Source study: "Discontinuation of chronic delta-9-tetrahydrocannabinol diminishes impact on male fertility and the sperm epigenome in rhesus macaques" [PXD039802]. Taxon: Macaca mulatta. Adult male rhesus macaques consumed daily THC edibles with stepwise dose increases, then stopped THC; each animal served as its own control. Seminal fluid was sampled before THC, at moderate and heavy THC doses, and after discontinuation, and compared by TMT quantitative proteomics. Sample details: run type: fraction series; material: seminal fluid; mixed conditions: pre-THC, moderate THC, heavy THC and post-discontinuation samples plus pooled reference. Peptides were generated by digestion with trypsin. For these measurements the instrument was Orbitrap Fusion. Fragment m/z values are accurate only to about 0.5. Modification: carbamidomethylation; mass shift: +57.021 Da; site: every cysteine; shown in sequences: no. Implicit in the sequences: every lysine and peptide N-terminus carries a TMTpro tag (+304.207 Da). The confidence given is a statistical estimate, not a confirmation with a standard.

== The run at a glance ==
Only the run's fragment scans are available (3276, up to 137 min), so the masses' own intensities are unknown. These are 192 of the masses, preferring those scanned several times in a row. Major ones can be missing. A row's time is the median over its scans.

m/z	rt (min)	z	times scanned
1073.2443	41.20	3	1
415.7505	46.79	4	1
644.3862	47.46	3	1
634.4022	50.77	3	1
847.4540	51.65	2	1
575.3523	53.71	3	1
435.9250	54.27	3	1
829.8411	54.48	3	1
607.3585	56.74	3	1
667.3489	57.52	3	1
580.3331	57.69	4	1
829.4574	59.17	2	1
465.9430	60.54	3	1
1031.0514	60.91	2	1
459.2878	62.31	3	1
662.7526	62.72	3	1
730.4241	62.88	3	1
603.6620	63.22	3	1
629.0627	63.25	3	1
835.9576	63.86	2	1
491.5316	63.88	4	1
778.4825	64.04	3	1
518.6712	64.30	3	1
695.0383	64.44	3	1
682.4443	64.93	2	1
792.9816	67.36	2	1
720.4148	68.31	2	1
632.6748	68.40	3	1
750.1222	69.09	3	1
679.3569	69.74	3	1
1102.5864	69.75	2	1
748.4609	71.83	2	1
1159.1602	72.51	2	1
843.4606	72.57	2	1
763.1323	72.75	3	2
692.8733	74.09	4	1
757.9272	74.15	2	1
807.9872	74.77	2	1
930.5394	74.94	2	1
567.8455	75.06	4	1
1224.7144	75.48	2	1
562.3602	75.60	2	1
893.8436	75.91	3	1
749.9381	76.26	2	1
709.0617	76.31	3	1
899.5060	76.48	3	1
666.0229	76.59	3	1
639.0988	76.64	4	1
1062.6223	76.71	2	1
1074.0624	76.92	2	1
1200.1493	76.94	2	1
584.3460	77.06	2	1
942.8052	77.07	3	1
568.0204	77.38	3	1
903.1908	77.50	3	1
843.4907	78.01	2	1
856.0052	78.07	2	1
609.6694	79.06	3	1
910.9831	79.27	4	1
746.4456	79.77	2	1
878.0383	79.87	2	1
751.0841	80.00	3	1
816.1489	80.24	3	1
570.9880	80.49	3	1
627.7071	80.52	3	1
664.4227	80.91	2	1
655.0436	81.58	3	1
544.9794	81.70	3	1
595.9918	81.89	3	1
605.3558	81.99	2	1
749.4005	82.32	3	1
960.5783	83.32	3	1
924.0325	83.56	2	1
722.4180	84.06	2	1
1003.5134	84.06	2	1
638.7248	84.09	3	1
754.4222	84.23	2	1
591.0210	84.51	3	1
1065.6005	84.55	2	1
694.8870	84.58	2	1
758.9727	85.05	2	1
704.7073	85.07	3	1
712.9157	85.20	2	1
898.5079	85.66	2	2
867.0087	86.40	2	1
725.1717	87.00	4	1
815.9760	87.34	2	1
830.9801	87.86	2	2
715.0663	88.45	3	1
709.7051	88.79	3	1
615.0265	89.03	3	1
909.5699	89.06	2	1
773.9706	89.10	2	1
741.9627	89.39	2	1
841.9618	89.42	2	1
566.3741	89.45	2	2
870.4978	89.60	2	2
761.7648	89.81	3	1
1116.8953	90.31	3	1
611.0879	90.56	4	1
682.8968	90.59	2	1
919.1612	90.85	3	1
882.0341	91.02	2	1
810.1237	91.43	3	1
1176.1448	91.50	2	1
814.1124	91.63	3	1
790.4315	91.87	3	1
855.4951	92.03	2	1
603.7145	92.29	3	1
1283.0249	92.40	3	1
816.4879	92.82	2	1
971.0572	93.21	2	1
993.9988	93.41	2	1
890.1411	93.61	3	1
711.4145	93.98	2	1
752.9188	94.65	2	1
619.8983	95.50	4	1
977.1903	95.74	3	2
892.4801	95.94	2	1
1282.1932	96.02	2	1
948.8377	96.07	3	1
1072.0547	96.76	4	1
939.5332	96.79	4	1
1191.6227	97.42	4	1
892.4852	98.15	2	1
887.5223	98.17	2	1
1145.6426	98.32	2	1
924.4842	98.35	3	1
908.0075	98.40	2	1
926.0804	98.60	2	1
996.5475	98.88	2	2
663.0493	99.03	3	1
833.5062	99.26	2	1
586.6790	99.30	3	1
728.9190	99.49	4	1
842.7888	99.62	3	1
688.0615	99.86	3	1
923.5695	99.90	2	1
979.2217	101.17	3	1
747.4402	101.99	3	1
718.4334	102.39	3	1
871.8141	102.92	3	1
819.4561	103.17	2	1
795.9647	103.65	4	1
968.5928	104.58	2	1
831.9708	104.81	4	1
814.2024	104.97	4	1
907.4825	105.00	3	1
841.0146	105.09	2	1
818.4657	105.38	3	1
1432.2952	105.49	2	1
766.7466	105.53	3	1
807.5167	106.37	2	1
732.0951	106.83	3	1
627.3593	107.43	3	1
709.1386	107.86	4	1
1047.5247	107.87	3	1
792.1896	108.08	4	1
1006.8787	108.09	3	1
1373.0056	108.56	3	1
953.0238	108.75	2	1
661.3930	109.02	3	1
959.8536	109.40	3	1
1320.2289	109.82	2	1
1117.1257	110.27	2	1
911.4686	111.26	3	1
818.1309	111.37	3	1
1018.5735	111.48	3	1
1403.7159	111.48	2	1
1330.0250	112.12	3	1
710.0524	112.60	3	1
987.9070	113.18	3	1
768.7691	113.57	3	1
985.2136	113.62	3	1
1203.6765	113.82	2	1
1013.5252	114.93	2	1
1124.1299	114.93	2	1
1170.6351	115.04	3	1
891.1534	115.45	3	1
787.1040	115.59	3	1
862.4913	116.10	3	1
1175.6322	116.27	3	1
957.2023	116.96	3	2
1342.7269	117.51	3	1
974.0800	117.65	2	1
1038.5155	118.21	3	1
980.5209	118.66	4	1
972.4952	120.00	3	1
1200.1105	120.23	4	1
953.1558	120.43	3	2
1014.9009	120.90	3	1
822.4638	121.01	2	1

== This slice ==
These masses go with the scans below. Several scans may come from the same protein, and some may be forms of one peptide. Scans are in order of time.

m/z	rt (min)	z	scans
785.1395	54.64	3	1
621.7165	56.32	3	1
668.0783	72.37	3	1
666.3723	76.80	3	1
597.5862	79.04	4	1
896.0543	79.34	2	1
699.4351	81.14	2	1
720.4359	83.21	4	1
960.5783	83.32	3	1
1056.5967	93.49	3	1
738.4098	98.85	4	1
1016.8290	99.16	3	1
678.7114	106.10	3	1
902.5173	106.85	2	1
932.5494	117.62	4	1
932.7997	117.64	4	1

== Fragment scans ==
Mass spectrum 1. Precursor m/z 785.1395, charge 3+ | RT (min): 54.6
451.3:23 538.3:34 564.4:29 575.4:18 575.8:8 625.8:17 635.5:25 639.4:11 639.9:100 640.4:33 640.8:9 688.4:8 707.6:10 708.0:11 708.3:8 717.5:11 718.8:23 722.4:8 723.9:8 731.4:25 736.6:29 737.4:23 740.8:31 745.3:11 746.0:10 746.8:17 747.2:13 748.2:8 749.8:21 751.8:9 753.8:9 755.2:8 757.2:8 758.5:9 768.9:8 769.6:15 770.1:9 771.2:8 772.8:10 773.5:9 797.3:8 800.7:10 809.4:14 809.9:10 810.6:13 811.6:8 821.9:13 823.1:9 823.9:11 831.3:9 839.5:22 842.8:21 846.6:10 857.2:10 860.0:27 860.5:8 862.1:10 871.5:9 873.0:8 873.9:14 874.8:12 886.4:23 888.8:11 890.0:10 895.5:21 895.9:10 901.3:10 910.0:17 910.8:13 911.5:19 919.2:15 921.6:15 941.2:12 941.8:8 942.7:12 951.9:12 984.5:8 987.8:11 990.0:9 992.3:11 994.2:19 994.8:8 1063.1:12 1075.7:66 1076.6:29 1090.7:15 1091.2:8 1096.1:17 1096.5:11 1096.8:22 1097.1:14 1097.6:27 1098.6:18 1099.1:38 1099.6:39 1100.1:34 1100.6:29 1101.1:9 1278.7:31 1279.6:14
Suggested sequence: KLGNQEPGGQTALK
Certainty: 99%
Also possible: nothing close
Peak identities: 451.3 y1; 538.3 y8²⁺; 564.4 y2; 575.4 b5²⁺; 635.5 y3; 639.9 b6²⁺; 688.4 b7²⁺; 723.9 y11²⁺; 736.6 y4 or b9-H2O²⁺; 860.0 b11²⁺; 895.5 b12²⁺; 921.6 y6; 1075.7 y8; 1076.6 y8+i; 1278.7 b6; 1279.6 b6+i

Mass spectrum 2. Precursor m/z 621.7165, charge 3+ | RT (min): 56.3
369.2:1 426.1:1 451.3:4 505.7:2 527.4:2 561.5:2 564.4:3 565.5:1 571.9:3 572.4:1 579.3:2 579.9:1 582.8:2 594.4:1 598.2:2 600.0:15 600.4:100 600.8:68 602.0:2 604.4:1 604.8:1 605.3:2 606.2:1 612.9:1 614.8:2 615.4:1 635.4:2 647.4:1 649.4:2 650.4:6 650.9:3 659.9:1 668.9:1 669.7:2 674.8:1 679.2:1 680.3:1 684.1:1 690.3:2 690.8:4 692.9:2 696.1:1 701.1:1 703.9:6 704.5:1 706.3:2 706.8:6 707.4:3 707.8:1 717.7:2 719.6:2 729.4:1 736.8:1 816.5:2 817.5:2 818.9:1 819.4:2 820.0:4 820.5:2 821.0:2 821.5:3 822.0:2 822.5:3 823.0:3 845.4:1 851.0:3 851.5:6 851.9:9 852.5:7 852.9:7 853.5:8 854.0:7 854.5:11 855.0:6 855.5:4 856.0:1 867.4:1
Suggested sequence: KLCM[+15.9949]AALK
Certainty: 90%
Also possible: nothing close
Peak identities: 853.5 y5

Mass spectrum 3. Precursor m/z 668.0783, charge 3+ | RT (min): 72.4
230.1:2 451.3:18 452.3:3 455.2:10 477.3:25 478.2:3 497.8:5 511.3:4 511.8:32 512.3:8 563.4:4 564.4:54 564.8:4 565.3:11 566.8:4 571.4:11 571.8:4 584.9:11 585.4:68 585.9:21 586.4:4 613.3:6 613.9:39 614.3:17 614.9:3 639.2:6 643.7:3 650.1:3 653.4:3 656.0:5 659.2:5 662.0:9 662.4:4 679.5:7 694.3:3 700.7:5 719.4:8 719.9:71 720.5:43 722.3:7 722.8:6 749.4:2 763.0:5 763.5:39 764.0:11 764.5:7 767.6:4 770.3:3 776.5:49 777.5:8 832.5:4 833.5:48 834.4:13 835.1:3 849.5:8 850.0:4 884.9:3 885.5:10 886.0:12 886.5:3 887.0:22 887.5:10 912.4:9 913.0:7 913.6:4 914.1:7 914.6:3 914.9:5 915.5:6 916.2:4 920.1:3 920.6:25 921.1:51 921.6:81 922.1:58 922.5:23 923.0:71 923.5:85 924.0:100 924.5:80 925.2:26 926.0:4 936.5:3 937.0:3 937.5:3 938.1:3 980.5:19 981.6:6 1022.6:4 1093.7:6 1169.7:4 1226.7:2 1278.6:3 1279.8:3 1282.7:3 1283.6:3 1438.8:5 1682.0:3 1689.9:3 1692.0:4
Suggested sequence: GDKLFGPDLK
Certainty: 99%
Also possible: nothing close
Peak identities: 451.3 y1; 452.3 y1+i; 455.2 b3²⁺; 477.3 b2; 478.2 b2+i; 511.8 b4²⁺; 564.4 y2; 585.4 b5²⁺; 613.9 b6²⁺; 653.4 b7-H2O²⁺; 662.0 precursor-H2O³⁺; 679.5 y3; 719.9 b8²⁺; 763.5 y8²⁺; 776.5 y4 or b9²⁺; 833.5 y5; 834.4 y5+i; 980.5 y6; 981.6 y6+i; 1022.6 b4; 1093.7 y7; 1169.7 b5; 1226.7 b6; 1438.8 b8

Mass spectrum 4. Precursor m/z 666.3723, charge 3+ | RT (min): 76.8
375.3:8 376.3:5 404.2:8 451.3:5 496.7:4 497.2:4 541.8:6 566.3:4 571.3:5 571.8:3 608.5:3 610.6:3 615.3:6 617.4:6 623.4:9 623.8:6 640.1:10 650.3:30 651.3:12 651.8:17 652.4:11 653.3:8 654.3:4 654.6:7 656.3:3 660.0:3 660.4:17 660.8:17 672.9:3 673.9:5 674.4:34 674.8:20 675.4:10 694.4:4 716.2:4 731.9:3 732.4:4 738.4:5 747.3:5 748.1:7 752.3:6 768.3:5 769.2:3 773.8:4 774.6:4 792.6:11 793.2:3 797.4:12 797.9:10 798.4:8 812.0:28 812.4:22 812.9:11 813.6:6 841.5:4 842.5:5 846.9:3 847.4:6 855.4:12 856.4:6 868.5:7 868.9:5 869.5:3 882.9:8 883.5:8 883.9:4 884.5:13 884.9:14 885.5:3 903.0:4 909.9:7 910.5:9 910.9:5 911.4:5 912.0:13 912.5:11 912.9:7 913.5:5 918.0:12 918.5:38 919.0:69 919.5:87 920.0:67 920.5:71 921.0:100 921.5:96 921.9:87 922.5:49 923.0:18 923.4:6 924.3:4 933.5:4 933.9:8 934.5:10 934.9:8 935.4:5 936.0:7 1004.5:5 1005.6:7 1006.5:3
Suggested sequence: VMDKYTFELSR
Certainty: 90%
Also possible: nothing close
Peak identities: 375.3 y3; 404.2 b1; 623.4 b5²⁺; 650.3 b3; 660.4 precursor-H2O³⁺; 674.8 y8²⁺; 752.3 y6; 797.4 y10²⁺; 812.0 b8²⁺; 912.0 b10²⁺

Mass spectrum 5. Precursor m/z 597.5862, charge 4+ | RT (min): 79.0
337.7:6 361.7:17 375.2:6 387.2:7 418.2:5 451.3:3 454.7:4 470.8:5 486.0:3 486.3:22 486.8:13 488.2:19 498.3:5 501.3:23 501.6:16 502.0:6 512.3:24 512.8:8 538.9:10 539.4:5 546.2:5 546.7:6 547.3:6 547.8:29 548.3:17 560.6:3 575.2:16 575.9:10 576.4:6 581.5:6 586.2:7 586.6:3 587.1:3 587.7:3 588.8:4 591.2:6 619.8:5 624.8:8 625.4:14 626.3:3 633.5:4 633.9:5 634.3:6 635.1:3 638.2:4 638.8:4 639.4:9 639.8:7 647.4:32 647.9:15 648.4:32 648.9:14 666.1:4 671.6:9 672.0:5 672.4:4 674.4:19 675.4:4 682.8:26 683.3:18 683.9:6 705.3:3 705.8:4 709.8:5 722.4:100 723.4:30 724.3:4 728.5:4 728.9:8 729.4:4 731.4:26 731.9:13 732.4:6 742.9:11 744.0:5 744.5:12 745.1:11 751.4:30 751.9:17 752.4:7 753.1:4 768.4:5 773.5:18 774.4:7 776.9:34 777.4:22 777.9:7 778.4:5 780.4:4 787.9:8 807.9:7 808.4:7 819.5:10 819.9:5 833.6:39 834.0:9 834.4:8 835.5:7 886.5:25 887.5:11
Suggested sequence: LQQVLHAGSGPCLPHLLSR
Certainty: 99%
Also possible: nothing close
Peak identities: 361.7 y6²⁺; 375.2 y3; 488.2 y4; 512.3 b6²⁺; 546.2 b2; 547.8 b7²⁺; 575.2 y10²⁺; 625.4 y5; 626.3 y5+i; 647.4 y12²⁺; 648.4 b10²⁺; 674.4 b3; 675.4 b3+i; 682.8 y13²⁺; 722.4 y6; 723.4 y6+i; 751.4 y14²⁺; 773.5 b4; 774.4 b4+i; 776.9 b12²⁺; 833.6 b13²⁺; 886.5 b5; 887.5 b5+i

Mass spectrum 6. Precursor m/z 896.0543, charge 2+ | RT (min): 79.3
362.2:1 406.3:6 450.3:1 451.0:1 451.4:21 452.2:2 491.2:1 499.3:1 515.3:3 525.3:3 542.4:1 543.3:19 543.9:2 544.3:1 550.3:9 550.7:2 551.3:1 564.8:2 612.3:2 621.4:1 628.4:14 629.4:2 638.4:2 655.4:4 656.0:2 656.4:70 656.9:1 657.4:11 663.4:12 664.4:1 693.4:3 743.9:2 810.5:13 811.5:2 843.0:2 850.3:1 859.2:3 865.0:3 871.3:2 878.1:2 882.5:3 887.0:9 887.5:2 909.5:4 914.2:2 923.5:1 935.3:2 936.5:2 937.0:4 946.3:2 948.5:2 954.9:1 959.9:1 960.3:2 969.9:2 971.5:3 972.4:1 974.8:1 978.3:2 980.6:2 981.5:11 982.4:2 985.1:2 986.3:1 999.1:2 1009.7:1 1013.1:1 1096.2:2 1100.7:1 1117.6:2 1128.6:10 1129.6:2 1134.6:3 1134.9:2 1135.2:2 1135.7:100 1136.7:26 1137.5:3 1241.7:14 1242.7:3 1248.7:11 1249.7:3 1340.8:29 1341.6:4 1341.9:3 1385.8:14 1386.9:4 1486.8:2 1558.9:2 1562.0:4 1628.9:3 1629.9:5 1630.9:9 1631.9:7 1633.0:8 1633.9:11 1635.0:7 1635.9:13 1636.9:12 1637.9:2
Suggested sequence: THLPEVFLVK
Certainty: 99%
Also possible: nothing close
Peak identities: 406.3 b1; 451.4 y1; 452.2 y1+i; 515.3 a2; 525.3 b2-H2O; 543.3 b2; 550.3 y2; 628.4 a3; 638.4 b3-H2O; 656.4 b3; 663.4 y3; 664.4 y3+i; 693.4 y9²⁺; 810.5 y4; 811.5 y4+i; 882.5 b5; 887.0 precursor-H2O²⁺; 909.5 y5; 981.5 b6; 982.4 b6+i; 1117.6 y7-H2O; 1128.6 b7; 1129.6 b7+i; 1135.7 y7; 1136.7 y7+i; 1241.7 b8; 1242.7 b8+i; 1248.7 y8; 1249.7 y8+i; 1340.8 b9; 1385.8 y9; 1386.9 y9+i

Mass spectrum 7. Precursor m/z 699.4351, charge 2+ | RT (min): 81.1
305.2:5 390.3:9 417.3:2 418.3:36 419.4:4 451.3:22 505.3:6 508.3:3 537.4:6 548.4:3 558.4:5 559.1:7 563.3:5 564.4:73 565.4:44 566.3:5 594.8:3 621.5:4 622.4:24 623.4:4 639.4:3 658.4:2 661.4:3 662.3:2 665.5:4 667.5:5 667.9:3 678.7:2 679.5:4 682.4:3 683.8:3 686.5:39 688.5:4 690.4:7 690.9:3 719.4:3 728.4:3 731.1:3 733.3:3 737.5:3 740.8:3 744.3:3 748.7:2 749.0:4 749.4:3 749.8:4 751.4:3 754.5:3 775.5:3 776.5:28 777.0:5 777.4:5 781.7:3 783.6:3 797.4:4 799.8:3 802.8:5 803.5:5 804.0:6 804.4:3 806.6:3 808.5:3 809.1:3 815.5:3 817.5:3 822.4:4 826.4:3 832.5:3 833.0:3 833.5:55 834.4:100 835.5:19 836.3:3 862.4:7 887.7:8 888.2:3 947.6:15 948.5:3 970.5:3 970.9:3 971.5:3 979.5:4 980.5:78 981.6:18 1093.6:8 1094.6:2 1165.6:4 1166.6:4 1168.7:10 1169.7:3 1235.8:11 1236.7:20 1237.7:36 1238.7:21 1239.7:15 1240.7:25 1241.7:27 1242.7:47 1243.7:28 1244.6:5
Relative to scan 3, this peptide measures about 604.36 Da lighter. Recurring here: scan 3's y1, y2, y3, y5 and y6. Moved by the same mass: that scan's b4 to 418.3 (b1 here), b6 to 622.4 (b3 here), b8 to 834.4 (b5 here).
Suggested sequence: LFGPDLK
Certainty: 99%
Also possible: nothing close
Peak identities: 390.3 a1; 418.3 b1; 419.4 b1+i; 451.3 y1; 537.4 a2; 564.4 y2; 622.4 b3; 623.4 b3+i; 661.4 y3-H2O; 679.5 y3; 719.4 b4; 776.5 y4; 815.5 y5-H2O; 833.5 y5; 834.4 b5; 835.5 b5+i; 947.6 b6; 948.5 b6+i; 980.5 y6; 981.6 y6+i

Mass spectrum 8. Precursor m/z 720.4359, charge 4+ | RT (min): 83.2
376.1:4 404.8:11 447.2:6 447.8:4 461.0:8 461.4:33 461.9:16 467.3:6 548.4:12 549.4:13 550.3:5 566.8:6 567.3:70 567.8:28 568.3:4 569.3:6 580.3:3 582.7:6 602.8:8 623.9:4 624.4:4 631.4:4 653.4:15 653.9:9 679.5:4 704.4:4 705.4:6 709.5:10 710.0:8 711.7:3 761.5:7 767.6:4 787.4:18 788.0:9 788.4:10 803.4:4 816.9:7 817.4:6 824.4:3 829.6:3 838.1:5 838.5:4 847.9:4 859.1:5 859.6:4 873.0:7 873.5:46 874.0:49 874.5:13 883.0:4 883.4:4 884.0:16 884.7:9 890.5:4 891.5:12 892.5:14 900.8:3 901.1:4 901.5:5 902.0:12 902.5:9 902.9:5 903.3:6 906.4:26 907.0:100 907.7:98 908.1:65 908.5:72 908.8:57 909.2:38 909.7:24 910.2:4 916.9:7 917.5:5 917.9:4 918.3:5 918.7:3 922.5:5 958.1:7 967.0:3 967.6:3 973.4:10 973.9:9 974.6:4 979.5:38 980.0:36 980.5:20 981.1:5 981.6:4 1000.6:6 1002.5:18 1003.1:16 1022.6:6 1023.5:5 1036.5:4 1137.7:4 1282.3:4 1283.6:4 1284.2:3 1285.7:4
Suggested sequence: AKLPDATPTELAELVNKR
Certainty: 99%
Also possible: nothing close
Peak identities: 376.1 b1; 404.8 b2²⁺; 461.4 b3²⁺; 567.3 b5²⁺ or y7²⁺; 653.4 b7²⁺ or y15³⁺; 787.4 y11²⁺; 838.1 y12²⁺; 873.5 y13²⁺ or b11²⁺; 902.5 b17³⁺; 973.4 b13²⁺; 979.5 y15²⁺

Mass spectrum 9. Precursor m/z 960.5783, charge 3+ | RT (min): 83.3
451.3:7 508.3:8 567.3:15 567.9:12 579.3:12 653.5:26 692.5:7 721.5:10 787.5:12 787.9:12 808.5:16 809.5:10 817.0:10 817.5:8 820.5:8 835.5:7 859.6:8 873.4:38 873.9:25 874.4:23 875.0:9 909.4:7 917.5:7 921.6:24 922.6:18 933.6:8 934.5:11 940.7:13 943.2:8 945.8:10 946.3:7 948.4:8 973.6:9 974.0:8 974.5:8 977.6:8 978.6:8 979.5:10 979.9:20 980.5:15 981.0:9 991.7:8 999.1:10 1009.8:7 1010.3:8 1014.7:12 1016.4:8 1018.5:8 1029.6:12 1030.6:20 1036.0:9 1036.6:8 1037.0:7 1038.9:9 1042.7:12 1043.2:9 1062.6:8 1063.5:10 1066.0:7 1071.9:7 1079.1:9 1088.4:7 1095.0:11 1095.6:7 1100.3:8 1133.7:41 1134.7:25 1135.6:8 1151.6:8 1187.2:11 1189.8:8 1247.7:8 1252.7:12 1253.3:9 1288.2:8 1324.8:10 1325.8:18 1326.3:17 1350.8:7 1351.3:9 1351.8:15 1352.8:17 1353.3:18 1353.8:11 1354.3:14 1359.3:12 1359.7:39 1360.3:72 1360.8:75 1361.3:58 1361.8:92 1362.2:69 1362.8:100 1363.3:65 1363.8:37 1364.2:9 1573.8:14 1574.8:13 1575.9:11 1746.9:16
Compared with scan 8, the neutral mass is about 1.00 Da heavier. The peaks in common include scan 8's b13²⁺, y11²⁺ and y15²⁺.
Suggested sequence: AKLPDATPTELAELVN[+0.9840]KR
Certainty: 70%
Also possible: AKLPDATPTELAELVNKR as its M+1 isotope (20%)
Peak identities (top candidate): 567.3 b5²⁺; 653.5 b7²⁺; 787.9 y11²⁺; 808.5 b2; 809.5 b2+i; 817.0 b10²⁺; 835.5 y17³⁺; 873.4 b11²⁺; 909.4 b12²⁺; 917.5 y5-NH3; 921.6 b3; 934.5 y5; 973.6 b13²⁺; 979.9 y15²⁺; 1018.5 b4; 1030.6 b14²⁺; 1036.6 y16²⁺; 1063.5 y6; 1133.7 b5; 1134.7 y7; 1135.6 y7+i; 1247.7 y8; 1252.7 y17²⁺; 1353.3 b17²⁺; 1359.7 y9-NH3; 1746.9 y13

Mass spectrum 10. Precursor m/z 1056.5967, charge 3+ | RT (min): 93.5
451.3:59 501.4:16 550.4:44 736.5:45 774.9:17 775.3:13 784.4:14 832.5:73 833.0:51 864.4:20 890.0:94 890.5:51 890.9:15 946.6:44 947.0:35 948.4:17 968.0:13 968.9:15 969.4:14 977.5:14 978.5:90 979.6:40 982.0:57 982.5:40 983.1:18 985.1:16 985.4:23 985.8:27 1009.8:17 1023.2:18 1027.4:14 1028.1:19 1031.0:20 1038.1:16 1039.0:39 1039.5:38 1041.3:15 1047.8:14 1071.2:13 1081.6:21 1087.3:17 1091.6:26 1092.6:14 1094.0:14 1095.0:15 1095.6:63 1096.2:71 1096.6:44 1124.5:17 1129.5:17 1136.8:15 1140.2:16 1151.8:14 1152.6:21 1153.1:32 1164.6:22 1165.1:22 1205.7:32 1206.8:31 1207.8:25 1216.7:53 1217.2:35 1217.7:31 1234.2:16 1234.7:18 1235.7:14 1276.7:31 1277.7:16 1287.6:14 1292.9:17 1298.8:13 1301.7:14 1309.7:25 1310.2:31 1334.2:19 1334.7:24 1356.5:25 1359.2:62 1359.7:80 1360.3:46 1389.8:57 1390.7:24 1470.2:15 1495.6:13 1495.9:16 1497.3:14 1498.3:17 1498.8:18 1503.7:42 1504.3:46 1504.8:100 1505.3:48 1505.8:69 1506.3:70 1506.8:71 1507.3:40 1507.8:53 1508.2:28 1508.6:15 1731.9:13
Suggested sequence: PVSLTGKQEDDLANINQWVK
Certainty: 99%
Also possible: nothing close
Peak identities: 451.3 y1; 501.4 b2; 550.4 y2; 736.5 y3; 774.9 b9²⁺; 832.5 b10²⁺; 864.4 y4; 890.0 b11²⁺ or y18³⁺; 946.6 b12²⁺; 978.5 y5; 979.6 y5+i; 982.0 b13²⁺; 1039.0 b14²⁺; 1091.6 y6; 1092.6 y6+i; 1095.6 b15²⁺; 1153.1 b16²⁺; 1205.7 y7; 1216.7 b17²⁺; 1234.2 y16²⁺; 1276.7 y8; 1277.7 y8+i; 1309.7 b18²⁺; 1334.7 y18²⁺; 1359.2 b19²⁺; 1389.8 y9; 1390.7 y9+i; 1504.8 y10; 1731.9 y12-NH3

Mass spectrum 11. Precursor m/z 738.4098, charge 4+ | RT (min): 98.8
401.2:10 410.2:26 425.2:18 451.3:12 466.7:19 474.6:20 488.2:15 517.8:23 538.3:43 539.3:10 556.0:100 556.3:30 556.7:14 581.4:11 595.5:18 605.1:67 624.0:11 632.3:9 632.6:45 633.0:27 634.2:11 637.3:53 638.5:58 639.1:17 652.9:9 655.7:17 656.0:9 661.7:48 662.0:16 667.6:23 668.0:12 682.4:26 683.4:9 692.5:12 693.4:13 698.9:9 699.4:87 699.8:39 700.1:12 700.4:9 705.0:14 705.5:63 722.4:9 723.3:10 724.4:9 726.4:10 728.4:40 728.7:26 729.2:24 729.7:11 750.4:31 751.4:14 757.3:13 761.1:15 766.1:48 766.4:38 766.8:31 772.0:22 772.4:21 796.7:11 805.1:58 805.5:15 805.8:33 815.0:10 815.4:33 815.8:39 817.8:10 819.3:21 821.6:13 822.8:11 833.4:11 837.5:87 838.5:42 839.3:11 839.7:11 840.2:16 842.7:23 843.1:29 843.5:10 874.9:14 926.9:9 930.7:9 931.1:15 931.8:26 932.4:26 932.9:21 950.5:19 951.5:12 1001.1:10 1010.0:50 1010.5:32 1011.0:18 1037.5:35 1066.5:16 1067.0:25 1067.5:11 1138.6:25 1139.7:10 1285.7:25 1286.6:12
Suggested sequence: EFTHLGKEDFTSLSLVLYSR
Certainty: 99%
Also possible: nothing close
Peak identities: 425.2 y3; 538.3 y4; 539.3 y4+i; 581.4 b2; 605.1 b10³⁺; 637.3 y5; 682.4 b3; 683.4 b3+i; 750.4 y6; 751.4 y6+i; 819.3 b4; 833.4 b9²⁺; 837.5 y7; 838.5 y7+i; 950.5 y8; 951.5 y8+i; 1001.1 b12²⁺ or y15-H2O²⁺; 1010.0 y15²⁺; 1037.5 y9; 1066.5 y16²⁺; 1138.6 y10; 1139.7 y10+i; 1285.7 y11; 1286.6 y11+i

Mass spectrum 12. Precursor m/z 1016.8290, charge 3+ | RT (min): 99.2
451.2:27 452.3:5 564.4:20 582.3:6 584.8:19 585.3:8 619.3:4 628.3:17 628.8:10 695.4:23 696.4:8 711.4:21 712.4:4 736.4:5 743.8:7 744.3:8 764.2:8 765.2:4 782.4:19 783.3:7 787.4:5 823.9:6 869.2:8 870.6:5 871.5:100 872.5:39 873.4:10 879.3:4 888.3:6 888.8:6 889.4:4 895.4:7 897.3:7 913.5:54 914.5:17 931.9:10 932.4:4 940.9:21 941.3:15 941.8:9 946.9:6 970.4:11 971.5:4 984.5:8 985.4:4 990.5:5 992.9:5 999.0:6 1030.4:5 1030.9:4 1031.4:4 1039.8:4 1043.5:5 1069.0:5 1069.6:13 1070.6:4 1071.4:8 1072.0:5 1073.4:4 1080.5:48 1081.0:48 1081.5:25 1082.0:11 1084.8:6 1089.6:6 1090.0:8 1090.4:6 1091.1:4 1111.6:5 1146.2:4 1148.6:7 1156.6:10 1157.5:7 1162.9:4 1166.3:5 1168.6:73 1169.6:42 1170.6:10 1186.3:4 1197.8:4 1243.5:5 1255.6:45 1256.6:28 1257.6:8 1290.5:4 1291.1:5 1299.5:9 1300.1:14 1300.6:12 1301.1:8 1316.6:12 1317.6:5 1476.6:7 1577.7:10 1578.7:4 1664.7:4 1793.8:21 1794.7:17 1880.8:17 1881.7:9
Suggested sequence: NYLSMVGSCCTSESPTVCFLK
Certainty: 99%
Also possible: nothing close
Peak identities: 451.2 y1; 452.3 y1+i; 564.4 y2; 582.3 b2; 584.8 y7²⁺; 628.3 y8²⁺; 695.4 b3; 696.4 b3+i; 711.4 y3; 712.4 y3+i; 736.4 y10²⁺; 782.4 b4; 783.3 b4+i; 823.9 b12-H2O²⁺; 871.5 y4; 872.5 y4+i; 888.3 b13-H2O²⁺; 895.4 b5-H2O; 913.5 b5; 914.5 b5+i; 931.9 b14-H2O²⁺; 940.9 b14²⁺; 946.9 y13²⁺; 970.4 y5; 971.5 y5+i; 984.5 a6; 990.5 y14²⁺; 1030.9 b16-H2O²⁺; 1069.6 b7; 1070.6 b7+i; 1080.5 b17-H2O²⁺; 1090.0 b17²⁺; 1156.6 b8; 1157.5 b8+i; 1168.6 y7; 1255.6 y8; 1256.6 y8+i; 1290.5 b20-H2O²⁺; 1300.1 b20²⁺; 1316.6 b9; 1317.6 b9+i; 1476.6 b10; 1577.7 b11; 1578.7 b11+i; 1664.7 b12; 1793.8 b13; 1794.7 b13+i; 1880.8 b14; 1881.7 b14+i

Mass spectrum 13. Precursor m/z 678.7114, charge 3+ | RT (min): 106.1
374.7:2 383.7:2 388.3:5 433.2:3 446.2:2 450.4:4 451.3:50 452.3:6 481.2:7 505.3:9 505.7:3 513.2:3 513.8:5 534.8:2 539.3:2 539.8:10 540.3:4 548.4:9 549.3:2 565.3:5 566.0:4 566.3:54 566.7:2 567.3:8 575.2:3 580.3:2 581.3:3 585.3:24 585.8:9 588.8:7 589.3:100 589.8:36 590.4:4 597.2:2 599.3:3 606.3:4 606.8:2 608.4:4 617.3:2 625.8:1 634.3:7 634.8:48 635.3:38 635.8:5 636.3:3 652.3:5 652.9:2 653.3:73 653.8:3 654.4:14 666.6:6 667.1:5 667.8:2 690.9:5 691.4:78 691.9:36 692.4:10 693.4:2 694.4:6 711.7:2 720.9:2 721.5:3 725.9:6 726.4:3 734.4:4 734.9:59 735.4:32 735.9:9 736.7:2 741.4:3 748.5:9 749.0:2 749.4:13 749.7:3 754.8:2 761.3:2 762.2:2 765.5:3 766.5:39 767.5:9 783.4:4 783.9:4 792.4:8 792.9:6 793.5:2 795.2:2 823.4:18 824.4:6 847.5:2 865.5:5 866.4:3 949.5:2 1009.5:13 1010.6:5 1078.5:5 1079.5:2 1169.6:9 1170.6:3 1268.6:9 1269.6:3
Suggested sequence: YILEWCVLSDK
Certainty: 99%
Also possible: nothing close
Peak identities: 451.3 y1; 452.3 y1+i; 505.3 b5²⁺; 513.2 y6²⁺; 548.4 y2-H2O; 549.3 y2-H2O+i; 566.3 y2; 581.3 b2; 585.3 b6²⁺; 606.3 y7²⁺; 634.8 b7²⁺; 653.3 y3; 691.4 b8²⁺; 694.4 b3; 734.9 b9²⁺; 748.5 y4-H2O; 749.4 y4-NH3; 766.5 y4; 767.5 y4+i; 792.4 b10²⁺; 823.4 b4; 824.4 b4+i; 865.5 y5; 866.4 y5+i; 1009.5 b5; 1010.6 b5+i; 1169.6 b6; 1170.6 b6+i; 1268.6 b7; 1269.6 b7+i

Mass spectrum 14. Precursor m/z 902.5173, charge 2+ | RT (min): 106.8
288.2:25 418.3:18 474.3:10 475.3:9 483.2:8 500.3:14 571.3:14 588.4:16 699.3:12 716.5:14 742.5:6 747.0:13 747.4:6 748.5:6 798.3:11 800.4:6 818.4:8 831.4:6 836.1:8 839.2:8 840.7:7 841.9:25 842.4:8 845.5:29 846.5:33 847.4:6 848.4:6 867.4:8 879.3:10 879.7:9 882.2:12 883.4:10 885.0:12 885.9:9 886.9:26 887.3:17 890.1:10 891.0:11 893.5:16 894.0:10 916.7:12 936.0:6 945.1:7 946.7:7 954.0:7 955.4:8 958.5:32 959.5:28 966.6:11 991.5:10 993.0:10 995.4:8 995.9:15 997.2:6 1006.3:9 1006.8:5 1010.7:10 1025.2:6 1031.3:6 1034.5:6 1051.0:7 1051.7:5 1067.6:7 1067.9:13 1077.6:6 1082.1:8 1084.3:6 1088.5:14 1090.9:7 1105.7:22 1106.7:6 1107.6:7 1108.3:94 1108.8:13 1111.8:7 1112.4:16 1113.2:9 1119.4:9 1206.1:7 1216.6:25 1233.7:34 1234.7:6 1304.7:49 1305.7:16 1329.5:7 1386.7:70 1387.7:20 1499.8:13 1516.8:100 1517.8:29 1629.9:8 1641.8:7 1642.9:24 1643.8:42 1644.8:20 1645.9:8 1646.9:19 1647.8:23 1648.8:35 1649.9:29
Suggested sequence: LGLQELFQAPDLR
Certainty: 99%
Also possible: nothing close
Peak identities: 288.2 y2; 418.3 b1; 475.3 b2; 483.2 y4-NH3; 500.3 y4; 571.3 y5; 588.4 b3; 699.3 y6; 716.5 b4; 845.5 b5; 846.5 y7; 847.4 y7+i; 893.5 precursor-H2O²⁺; 958.5 b6; 959.5 y8; 1077.6 a7; 1088.5 y9; 1105.7 b7; 1106.7 b7+i; 1216.6 y10; 1233.7 b8; 1234.7 b8+i; 1304.7 b9; 1305.7 b9+i; 1386.7 y12; 1387.7 y12+i; 1499.8 b11-NH3; 1516.8 b11; 1517.8 b11+i; 1629.9 b12

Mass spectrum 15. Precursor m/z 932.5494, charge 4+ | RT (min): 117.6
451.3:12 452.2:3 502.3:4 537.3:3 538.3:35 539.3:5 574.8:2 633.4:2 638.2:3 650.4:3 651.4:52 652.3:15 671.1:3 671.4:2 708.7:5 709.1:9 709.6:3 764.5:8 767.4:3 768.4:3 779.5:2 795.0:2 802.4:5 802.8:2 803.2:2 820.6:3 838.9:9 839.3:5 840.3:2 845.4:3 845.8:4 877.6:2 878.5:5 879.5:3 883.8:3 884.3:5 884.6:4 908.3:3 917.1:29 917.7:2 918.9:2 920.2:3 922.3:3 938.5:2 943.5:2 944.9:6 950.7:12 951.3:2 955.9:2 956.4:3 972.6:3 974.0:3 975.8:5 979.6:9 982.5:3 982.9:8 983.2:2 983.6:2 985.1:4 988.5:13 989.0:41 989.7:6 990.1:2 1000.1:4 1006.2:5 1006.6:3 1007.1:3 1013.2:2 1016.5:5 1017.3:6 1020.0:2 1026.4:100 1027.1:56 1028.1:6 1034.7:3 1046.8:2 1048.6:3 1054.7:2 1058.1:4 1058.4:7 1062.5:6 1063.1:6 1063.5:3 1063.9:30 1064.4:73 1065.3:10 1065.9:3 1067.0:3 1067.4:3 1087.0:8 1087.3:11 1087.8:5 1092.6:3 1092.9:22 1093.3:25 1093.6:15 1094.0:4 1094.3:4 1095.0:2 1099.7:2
Suggested sequence: LAQKVPTADLEHVLPLAEDVTNILSK
Certainty: 99%
Also possible: nothing close
Peak identities: 451.3 y1; 452.2 y1+i; 538.3 y2; 539.3 y2+i; 651.4 y3; 652.3 y3+i; 709.1 b14³⁺; 764.5 y4; 878.5 y5; 879.5 y5+i; 917.1 b20³⁺; 950.7 b21³⁺; 979.6 y6; 988.5 b22³⁺; 1026.4 b23³⁺; 1064.4 b24³⁺; 1093.3 b25³⁺

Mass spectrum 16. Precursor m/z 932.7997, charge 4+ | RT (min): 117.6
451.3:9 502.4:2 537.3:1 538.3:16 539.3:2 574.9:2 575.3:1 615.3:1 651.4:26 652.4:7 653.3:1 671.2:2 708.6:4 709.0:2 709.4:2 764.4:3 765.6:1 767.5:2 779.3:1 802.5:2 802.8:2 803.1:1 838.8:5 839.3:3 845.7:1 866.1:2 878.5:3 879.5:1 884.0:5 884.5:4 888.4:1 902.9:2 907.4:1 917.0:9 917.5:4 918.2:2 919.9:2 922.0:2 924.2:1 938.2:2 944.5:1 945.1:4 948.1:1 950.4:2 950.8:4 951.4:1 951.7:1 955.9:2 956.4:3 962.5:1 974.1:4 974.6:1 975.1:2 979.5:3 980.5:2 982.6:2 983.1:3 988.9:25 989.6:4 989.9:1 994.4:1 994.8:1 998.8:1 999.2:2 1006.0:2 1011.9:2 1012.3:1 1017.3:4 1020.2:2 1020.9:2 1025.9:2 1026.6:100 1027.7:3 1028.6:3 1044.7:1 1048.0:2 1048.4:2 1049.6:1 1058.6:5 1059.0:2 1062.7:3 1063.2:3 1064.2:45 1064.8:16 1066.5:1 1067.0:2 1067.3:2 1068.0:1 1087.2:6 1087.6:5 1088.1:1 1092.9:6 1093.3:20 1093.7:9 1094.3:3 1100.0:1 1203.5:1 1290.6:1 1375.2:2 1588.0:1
Suggested sequence: LAQKVPTADLEHVLPLAEDVTNILSK as its M+1 isotope
Certainty: 95%
Also possible: LAQKVPTADLEHVLPLAEDVTN[+0.9840]ILSK (5%)
Peak identities (top candidate): 451.3 y1; 538.3 y2; 539.3 y2+i; 651.4 y3; 652.4 y3+i; 764.4 y4; 765.6 y4+i; 878.5 y5; 879.5 y5+i; 917.0 b20³⁺; 979.5 y6; 980.5 y6+i; 988.9 b22³⁺; 1006.0 b13²⁺; 1026.6 b23³⁺; 1062.7 b14²⁺; 1064.2 b24³⁺; 1093.3 b25³⁺

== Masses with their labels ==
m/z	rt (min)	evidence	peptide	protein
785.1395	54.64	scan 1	KLGNQEPGGQTALK	SERPINF2
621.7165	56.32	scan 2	KLCM[+15.9949]AALK	Vitamin D-binding protein (F6WR51)
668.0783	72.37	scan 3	GDKLFGPDLK	SERPINF2
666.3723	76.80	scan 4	VMDKYTFELSR	Vitamin D-binding protein (F6WR51)
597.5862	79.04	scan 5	LQQVLHAGSGPCLPHLLSR	SERPINF2
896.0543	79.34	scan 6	THLPEVFLVK	Vitamin D-binding protein (F6WR51)
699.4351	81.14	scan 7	LFGPDLK	SERPINF2
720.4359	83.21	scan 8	AKLPDATPTELAELVNKR	Vitamin D-binding protein (F6WR51)
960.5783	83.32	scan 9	AKLPDATPTELAELVN[+0.9840]KR (uncertain)	Vitamin D-binding protein (F6WR51)
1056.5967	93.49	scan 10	PVSLTGKQEDDLANINQWVK	SERPINF2
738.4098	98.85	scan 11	EFTHLGKEDFTSLSLVLYSR	Vitamin D-binding protein (F6WR51)
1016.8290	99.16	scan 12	NYLSMVGSCCTSESPTVCFLK	Vitamin D-binding protein (F6WR51)
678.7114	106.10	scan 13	YILEWCVLSDK	IL6ST
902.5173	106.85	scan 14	LGLQELFQAPDLR	SERPINF2
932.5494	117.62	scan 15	LAQKVPTADLEHVLPLAEDVTNILSK	Vitamin D-binding protein (F6WR51)
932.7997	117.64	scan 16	LAQKVPTADLEHVLPLAEDVTNILSK as its M+1 isotope	Vitamin D-binding protein (F6WR51)

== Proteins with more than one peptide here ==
- Scans 1, 3, 5, 7, 10 and 14: 6 peptides of Serpin family F member 2 (SERPINF2, F7BTD3). These scans cover residues 154-167, 235-253, 293-312, 457-469 and 569-578 of its 594 residues.
- Scans 2, 4, 6, 8, 9, 11, 12, 15 and 16: 7 peptides of Vitamin D-binding protein (GC, F6WR51). These scans cover residues 47-66, 136-143, 197-217, 255-280, 358-368, 370-379 and 444-461 of its 509 residues.